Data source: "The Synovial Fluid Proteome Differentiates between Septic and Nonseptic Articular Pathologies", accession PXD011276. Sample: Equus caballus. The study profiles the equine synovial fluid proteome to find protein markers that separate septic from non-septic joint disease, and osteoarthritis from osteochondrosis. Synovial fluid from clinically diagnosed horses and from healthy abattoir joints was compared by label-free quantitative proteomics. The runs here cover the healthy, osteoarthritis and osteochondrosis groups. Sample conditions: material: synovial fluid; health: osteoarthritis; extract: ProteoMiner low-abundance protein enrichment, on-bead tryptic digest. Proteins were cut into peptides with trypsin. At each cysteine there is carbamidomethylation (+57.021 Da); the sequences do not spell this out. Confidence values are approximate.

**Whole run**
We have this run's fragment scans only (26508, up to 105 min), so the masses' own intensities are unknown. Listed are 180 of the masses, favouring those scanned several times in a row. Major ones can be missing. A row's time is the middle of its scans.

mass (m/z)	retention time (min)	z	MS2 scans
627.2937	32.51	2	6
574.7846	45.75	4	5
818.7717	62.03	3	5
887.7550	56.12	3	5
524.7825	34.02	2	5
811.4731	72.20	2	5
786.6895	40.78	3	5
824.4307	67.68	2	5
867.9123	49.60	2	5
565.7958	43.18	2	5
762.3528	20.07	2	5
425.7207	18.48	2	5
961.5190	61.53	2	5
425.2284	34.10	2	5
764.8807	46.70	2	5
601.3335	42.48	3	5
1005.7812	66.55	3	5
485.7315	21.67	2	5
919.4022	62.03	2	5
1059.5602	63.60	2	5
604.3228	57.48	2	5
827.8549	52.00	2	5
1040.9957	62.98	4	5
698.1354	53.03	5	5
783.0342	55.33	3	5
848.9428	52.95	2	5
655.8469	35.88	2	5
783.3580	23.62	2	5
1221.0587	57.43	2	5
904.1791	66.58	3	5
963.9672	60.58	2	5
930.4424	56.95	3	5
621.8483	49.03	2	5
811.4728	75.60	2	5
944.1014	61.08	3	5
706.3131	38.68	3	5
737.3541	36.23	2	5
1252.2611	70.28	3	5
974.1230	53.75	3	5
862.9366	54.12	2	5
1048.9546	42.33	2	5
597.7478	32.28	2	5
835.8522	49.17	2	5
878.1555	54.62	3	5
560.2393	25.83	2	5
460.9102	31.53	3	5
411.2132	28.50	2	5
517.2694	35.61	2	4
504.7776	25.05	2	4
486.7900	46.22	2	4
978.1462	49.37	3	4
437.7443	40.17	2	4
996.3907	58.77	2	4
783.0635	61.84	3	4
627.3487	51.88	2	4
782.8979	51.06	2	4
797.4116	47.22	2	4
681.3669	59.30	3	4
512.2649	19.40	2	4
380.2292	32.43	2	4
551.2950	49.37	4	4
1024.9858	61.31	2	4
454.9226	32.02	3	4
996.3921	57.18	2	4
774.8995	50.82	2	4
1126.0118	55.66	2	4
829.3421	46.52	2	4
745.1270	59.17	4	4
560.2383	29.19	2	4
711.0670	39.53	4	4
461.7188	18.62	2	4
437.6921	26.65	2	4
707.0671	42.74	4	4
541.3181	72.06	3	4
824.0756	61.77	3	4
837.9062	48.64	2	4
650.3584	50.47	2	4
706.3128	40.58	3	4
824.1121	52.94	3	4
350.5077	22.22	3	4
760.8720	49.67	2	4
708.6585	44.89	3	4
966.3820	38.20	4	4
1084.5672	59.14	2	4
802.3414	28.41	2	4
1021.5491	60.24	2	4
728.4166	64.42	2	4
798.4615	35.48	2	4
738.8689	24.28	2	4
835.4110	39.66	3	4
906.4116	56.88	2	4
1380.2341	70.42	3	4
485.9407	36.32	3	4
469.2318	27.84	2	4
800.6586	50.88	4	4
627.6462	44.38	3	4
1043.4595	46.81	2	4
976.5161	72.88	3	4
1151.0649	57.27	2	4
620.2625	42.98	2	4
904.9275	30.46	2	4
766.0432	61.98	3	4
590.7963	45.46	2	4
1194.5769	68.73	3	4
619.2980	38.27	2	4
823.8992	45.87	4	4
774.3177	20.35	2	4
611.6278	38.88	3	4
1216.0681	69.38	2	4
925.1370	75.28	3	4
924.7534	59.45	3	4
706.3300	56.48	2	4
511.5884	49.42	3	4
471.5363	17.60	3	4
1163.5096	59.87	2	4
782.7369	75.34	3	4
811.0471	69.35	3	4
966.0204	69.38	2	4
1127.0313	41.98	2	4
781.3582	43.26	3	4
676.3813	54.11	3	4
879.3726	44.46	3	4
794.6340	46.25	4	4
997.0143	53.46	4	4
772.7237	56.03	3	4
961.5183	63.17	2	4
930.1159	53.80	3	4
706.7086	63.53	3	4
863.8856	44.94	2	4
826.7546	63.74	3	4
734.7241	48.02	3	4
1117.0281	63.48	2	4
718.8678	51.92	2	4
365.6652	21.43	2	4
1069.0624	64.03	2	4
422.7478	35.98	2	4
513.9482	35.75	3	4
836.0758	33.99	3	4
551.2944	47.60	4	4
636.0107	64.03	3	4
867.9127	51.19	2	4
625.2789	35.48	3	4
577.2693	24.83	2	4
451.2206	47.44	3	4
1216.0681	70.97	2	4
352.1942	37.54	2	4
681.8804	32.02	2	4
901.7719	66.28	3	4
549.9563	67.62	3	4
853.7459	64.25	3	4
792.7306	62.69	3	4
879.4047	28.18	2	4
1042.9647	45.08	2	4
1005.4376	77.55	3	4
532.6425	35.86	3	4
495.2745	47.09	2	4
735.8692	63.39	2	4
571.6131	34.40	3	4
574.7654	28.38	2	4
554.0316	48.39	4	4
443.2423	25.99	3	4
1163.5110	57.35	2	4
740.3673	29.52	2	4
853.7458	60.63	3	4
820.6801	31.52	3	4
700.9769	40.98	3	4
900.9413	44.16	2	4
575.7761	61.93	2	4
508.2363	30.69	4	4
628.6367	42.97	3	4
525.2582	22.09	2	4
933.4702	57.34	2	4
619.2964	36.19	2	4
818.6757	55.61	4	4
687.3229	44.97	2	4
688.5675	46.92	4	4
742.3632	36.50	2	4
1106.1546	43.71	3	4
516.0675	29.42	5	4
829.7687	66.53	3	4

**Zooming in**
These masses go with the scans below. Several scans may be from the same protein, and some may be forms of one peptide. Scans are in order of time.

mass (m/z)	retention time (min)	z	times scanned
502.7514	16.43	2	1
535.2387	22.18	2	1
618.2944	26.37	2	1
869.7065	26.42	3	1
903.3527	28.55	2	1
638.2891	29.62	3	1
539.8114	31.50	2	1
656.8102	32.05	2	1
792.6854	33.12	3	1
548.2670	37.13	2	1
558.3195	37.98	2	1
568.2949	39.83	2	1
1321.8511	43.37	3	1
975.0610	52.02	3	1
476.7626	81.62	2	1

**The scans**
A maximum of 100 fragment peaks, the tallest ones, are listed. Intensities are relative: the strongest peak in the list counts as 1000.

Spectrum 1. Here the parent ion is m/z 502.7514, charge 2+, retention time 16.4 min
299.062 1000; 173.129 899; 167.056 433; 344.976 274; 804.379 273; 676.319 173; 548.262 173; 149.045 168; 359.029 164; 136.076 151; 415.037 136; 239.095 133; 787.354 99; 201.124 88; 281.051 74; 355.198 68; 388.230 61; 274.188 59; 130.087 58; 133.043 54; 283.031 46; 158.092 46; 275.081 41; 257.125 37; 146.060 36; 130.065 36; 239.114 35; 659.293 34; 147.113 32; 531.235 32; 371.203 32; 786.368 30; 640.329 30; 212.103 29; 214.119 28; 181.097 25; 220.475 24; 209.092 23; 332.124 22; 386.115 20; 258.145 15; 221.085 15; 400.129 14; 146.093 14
What each peak is:
173.129,a2
804.379,y6
676.319,y5
548.262,y4
787.354,y6-NH3
201.124,b2
388.230,y3
274.188,y2
133.043,C(cam) immonium
158.092,y1-NH3
659.293,y5-NH3
531.235,y4-NH3
371.203,y3-NH3
Best match: SIQQCNVR
Confidence: 0.99

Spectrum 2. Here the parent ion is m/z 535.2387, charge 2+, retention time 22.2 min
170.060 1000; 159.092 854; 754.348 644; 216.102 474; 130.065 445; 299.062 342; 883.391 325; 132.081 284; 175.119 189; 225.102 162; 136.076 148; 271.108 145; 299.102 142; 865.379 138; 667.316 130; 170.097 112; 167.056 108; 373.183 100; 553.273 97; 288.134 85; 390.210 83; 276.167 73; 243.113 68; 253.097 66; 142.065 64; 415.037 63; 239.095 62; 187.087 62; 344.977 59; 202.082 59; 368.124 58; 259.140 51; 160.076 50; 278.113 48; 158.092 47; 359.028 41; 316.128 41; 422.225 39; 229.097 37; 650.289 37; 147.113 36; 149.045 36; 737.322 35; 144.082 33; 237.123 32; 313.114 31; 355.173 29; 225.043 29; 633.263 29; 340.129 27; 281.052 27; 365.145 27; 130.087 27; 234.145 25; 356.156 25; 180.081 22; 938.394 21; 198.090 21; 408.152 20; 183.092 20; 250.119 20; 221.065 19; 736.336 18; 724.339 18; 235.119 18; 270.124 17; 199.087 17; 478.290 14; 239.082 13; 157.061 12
What each peak is:
159.092,W immonium
754.348,y6
883.391,y7
175.119,y1
136.076,Y immonium
865.379,y7-H2O
667.316,y5
373.183,y3-NH3
553.273,y4
288.134,a2
390.210,y3
276.167,y2
259.140,y2-NH3
158.092,y1-NH3
316.128,b2
650.289,y5-NH3
737.322,y6-NH3
365.145,internal SNY
736.336,y6-H2O
Best match: WESNYNTR
Confidence: 0.99

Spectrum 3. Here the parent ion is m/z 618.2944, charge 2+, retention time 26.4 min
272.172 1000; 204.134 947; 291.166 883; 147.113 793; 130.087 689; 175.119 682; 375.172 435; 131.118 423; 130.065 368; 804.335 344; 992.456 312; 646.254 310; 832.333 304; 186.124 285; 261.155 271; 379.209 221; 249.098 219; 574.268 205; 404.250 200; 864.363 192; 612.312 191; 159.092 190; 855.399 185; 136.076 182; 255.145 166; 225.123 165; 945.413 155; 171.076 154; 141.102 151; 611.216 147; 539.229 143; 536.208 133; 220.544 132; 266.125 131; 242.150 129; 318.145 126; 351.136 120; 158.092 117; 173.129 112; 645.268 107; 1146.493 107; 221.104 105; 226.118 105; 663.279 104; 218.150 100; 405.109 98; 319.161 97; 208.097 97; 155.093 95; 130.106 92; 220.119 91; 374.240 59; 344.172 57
What each peak is:
204.134,y2
291.166,y3
147.113,y1
130.087,y1-NH3
804.335,a6
646.254,b5
832.333,b6
186.124,y2-H2O
379.209,b3
404.250,y4
159.092,W immonium
225.123,b2-NH3
945.413,b7
242.150,b2
405.109,internal HQD[Cation:Al]
Best match: IQHQDWLSGK plus an aluminium ion in place of three protons (+23.958 Da), site not determined
Confidence: 0.90

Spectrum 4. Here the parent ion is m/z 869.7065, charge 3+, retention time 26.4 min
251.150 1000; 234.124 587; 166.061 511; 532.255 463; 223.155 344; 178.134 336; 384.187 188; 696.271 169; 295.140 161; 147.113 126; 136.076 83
What each peak is:
251.150,b2
532.255,y5
223.155,a2
384.187,internal PSQA
147.113,y1
136.076,Y immonium
Best match: LHPSQAYCTDDNECLRDPCAGK
Confidence: 0.60

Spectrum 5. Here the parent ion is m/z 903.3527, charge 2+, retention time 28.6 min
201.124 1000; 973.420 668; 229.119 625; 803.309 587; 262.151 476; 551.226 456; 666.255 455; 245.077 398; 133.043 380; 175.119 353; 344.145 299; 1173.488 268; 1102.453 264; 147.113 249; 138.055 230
What each peak is:
201.124,a2
973.420,y8
229.119,b2
803.309,y6
262.151,y2
551.226,y4
666.255,y5
245.077,internal DE
133.043,C(cam) immonium
175.119,y1
344.145,b3
1173.488,y10
1102.453,y9
Best match: DLDECAEGLHDCESR
Confidence: 0.90

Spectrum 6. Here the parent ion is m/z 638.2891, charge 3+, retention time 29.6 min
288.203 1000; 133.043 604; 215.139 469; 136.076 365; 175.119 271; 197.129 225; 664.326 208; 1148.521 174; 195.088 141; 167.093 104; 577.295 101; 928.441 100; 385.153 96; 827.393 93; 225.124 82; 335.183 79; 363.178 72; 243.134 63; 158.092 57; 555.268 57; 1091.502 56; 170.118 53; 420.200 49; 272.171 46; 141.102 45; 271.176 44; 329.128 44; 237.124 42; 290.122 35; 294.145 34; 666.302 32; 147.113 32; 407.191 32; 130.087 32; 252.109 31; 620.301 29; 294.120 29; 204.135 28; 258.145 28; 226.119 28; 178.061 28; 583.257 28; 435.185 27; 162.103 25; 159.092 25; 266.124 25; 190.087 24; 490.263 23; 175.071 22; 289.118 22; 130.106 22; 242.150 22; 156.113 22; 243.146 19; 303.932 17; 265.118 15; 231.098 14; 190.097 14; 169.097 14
What each peak is:
288.203,y2
133.043,C(cam) immonium
215.139,a2
136.076,Y immonium
175.119,y1
664.326,y6
1148.521,y10
195.088,internal GH
167.093,internal GH-CO
577.295,y5
928.441,y8
385.153,b3-H2O
827.393,y7
225.124,b2-H2O
363.178,internal PAGH
243.134,b2
158.092,y1-NH3
1091.502,y9
420.200,internal PAGHG
141.102,internal PA-CO
271.176,y2-NH3
329.128,internal CPA
237.124,y4-NH3^2+
252.109,internal GHG
226.119,internal PAG
266.124,internal AGH
490.263,y4
175.071,internal SS
265.118,internal YT
169.097,internal PA
Best match: EICPAGHGYTYSSSDIR
Confidence: 0.99

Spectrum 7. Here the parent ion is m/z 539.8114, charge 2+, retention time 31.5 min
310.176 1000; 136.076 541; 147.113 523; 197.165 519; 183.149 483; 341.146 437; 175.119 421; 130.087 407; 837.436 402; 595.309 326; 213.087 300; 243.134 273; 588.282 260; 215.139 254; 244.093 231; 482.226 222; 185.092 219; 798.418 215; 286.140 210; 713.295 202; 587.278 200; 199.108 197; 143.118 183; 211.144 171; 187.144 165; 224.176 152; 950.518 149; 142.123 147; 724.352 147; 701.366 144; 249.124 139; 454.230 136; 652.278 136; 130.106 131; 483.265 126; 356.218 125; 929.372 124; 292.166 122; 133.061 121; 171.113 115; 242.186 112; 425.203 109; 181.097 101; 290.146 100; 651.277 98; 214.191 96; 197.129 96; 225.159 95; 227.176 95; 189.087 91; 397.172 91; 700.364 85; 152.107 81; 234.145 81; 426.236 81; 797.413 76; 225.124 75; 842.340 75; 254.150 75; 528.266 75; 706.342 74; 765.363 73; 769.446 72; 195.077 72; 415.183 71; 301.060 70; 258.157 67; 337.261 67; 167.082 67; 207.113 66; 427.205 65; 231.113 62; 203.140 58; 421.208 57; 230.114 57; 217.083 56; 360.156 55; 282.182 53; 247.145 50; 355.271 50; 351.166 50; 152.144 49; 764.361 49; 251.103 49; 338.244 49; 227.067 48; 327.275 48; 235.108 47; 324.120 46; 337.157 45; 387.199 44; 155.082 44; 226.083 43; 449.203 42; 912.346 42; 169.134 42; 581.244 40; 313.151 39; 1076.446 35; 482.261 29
What each peak is:
310.176,y2
136.076,Y immonium
147.113,y1
130.087,y1-NH3
837.436,y7
595.309,y5
482.226,y4
286.140,internal LGD
224.176,b2-H2O
950.518,y8
724.352,y6
356.218,internal ILE
292.166,y2-H2O
242.186,b2
425.203,y3
214.191,a2
225.159,b2-NH3
234.145,b4-NH3^2+
706.342,y6-H2O
769.446,b7
415.183,internal ELGD
337.261,b3-H2O
355.271,b3
338.244,b3-NH3
327.275,a3
449.203,internal LGDY
Best match: KILELGDYK
Confidence: 0.99

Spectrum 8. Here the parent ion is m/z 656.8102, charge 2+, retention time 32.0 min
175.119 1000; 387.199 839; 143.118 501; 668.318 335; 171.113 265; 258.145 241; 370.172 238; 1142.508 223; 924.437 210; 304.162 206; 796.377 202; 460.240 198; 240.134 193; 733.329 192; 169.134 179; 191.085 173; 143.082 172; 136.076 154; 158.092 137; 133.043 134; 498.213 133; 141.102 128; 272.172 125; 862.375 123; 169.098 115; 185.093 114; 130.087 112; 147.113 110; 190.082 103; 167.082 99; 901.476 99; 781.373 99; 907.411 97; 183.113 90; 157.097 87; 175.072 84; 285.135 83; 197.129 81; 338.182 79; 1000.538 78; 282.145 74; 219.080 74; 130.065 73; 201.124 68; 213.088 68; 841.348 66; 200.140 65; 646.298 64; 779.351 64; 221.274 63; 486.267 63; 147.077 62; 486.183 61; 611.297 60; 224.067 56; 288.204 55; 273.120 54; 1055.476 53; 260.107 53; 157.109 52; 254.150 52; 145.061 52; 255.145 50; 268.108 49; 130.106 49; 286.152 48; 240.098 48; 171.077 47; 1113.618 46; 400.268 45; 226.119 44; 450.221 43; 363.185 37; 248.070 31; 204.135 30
What each peak is:
175.119,y1
143.118,a2
668.318,y5
171.113,b2
258.145,b3
1142.508,y9
924.437,y7
796.377,y6
240.134,b3-H2O
191.085,internal SM-CO
136.076,Y immonium
158.092,y1-NH3
133.043,C(cam) immonium
498.213,y3
907.411,y7-NH3
338.182,y2
219.080,internal SM
779.351,y6-NH3
611.297,y4
1055.476,y8
260.107,internal MQ
157.109,y1-H2O
Best match: AVSMQQGLCYR
Confidence: 0.99

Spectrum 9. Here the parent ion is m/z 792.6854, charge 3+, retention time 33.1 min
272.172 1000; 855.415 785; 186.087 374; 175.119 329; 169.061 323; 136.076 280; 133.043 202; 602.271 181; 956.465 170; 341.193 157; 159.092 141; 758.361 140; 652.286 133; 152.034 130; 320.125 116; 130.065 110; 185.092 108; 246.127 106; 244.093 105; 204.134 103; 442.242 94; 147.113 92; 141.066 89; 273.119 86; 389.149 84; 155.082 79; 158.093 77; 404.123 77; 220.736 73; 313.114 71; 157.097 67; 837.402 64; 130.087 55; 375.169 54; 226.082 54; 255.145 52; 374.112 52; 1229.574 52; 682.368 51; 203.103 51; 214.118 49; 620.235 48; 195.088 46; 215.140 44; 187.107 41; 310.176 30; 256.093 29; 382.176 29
What each peak is:
855.415,y8
186.087,b2
169.061,b2-NH3
133.043,C(cam) immonium
602.271,y5
956.465,y9
341.193,y3
758.361,y7
652.286,internal PGVCTH
244.093,internal NE
204.134,y2
442.242,y4
147.113,y1
273.119,b3
389.149,internal CID
155.082,internal PG
158.093,a2
404.123,internal NEC
313.114,b4-NH3
157.097,internal GV
837.402,y8-H2O
130.087,y1-NH3
375.169,internal CLT
226.082,internal NE-H2O
1229.574,y11
214.118,internal VN
195.088,internal HG
215.140,internal LT
187.107,y2-NH3
256.093,b3-NH3
Best match: GQSGSCIDVNECLTPGVCTHGK
Confidence: 0.99

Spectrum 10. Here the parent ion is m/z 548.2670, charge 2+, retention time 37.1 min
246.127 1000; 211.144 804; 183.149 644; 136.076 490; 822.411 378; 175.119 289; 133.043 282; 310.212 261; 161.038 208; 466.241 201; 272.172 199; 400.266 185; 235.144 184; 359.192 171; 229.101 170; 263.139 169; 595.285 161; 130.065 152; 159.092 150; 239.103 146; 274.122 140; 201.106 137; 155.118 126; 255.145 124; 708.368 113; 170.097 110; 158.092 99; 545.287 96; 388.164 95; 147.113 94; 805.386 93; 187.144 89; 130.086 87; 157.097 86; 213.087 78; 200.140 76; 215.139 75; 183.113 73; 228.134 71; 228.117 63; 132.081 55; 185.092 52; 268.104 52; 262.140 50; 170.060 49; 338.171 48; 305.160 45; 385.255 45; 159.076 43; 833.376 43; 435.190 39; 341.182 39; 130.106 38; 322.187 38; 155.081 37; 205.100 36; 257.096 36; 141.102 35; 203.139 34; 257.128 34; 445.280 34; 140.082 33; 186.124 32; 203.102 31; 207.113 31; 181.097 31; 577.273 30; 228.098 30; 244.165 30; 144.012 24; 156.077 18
What each peak is:
246.127,a2
822.411,y7
175.119,y1
133.043,a1
466.241,y4
595.285,y5
274.122,b2
708.368,y6
158.092,y1-NH3
388.164,b3
805.386,y7-NH3
305.160,y2-NH3
322.187,y2
577.273,y5-H2O
Best match: CINLEGSFR
Confidence: 0.99

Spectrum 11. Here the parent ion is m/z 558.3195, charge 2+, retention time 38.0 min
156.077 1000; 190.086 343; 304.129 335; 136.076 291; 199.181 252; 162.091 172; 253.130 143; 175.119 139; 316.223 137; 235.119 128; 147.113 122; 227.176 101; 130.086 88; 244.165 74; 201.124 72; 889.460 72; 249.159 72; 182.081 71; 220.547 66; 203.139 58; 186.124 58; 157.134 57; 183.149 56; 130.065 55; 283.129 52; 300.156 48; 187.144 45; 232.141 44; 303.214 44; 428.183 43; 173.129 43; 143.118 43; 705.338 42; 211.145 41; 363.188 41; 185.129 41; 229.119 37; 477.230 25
What each peak is:
199.181,a2
147.113,y1
227.176,b2
130.086,y1-NH3
889.460,y8
705.338,y6
363.188,y3
477.230,y4
Best match: IIAIDINSEK
Confidence: 0.85

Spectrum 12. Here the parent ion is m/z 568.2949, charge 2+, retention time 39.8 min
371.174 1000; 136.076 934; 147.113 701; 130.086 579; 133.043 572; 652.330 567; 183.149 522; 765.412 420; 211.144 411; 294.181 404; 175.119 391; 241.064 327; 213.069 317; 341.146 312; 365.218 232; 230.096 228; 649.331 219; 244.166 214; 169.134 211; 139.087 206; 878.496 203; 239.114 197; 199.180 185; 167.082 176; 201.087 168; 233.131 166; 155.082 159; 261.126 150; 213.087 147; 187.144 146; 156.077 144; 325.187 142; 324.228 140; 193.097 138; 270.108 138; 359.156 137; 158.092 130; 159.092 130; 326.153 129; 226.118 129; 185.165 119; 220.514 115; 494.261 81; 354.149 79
What each peak is:
371.174,b3
147.113,y1
130.086,y1-NH3
133.043,a1
652.330,y6
183.149,internal PL-CO
765.412,y7
211.144,internal PL
294.181,y2
365.218,y3
230.096,a2
878.496,y8
201.087,internal EA
324.228,internal PLL
359.156,internal GTEA
494.261,y4
Best match: CPLLGTEAFK
Confidence: 0.99

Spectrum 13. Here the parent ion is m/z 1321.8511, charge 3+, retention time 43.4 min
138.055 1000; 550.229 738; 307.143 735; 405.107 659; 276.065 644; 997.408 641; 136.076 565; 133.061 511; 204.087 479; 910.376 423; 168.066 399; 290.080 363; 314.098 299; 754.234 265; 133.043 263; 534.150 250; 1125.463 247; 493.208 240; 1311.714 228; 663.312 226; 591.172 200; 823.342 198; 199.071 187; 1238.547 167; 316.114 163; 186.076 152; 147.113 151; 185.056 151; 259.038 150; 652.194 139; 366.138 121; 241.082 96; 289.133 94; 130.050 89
What each peak is:
550.229,y5
307.143,y2
405.107,b3
276.065,b2
997.408,y9
136.076,Y immonium
910.376,y8
290.080,internal CE
754.234,b6
133.043,C(cam) immonium
534.150,b4
1125.463,y10
493.208,y4
663.312,y6
591.172,b5
823.342,y7
1238.547,y11
316.114,internal EEG
147.113,y1
289.133,y2-H2O
Best match: DCEEGYQPSPLGHTCEDVDECEDLQSSCLGGECK isolated at M+3
Confidence: 0.90

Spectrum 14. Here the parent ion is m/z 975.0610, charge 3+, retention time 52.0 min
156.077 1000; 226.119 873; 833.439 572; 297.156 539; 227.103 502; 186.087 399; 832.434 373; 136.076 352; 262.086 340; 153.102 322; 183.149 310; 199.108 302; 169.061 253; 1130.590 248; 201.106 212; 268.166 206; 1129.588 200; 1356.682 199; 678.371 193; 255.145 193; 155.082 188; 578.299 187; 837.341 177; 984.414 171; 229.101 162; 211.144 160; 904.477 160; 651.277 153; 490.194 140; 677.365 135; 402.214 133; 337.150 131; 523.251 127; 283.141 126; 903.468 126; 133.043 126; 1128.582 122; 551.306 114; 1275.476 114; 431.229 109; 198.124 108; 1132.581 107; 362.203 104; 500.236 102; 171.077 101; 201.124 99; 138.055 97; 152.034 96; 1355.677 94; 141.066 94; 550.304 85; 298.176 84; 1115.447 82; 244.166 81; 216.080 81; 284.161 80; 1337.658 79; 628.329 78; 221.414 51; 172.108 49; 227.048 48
What each peak is:
262.086,b2
837.341,y7
984.414,y8
651.277,y5
490.194,b4
133.043,C(cam) immonium
1275.476,y10
362.203,y3
1115.447,y9
Best match: TCIDVNECDLNSNICMFGECENTK
Confidence: 0.90

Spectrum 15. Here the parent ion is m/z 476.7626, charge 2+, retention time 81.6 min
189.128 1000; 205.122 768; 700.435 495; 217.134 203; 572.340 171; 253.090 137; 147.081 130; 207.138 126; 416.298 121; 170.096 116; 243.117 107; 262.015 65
What each peak is:
700.435,y6
572.340,y5
253.090,b2
Best match: DHKLPNTK
Confidence: 0.55

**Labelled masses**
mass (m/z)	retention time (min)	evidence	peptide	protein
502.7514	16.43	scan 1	SIQQCNVR	FBN2
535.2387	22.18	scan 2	WESNYNTR	LYZ
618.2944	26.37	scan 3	IQHQDWLSGK plus an aluminium ion in place of three protons (+23.958 Da), site not determined	IGHM
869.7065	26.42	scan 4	LHPSQAYCTDDNECLRDPCAGK (uncertain)	LTBP2, if the peptide is right
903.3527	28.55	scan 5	DLDECAEGLHDCESR	FBN2
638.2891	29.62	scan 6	EICPAGHGYTYSSSDIR	LTBP2
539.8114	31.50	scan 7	KILELGDYK	CDH1
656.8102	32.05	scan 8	AVSMQQGLCYR	LTBP2
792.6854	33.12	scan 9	GQSGSCIDVNECLTPGVCTHGK	LTBP2
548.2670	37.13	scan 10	CINLEGSFR	LTBP2
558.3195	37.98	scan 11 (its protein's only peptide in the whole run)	IIAIDINSEK	Enoyl reductase (ER) domain-containing protein (A0A3Q2I8V9) (rests on one peptide)
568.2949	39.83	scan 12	CPLLGTEAFK	LTBP2
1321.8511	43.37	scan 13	DCEEGYQPSPLGHTCEDVDECEDLQSSCLGGECK isolated at M+3	LTBP2
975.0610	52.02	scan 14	TCIDVNECDLNSNICMFGECENTK	FBN2
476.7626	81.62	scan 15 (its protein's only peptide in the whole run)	DHKLPNTK (uncertain)	HOXD4, if the peptide is right (rests on one peptide)

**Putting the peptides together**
- Scans 1, 5 and 14: 3 peptides of Fibrillin-2 (FBN2, F6ZXJ2). These scans cover residues 145-152, 1322-1345 and 2294-2308 of its 2912 residues.
- Scans 6, 8, 9, 10, 12 and 13: 6 peptides of Latent-transforming growth factor beta-binding protein 2 (LTBP2, A0A3Q2GXC3). These scans cover residues 660-670, 706-732, 1001-1031 and 1117-1150 of its 1848 residues. Scan 4 may belong here too.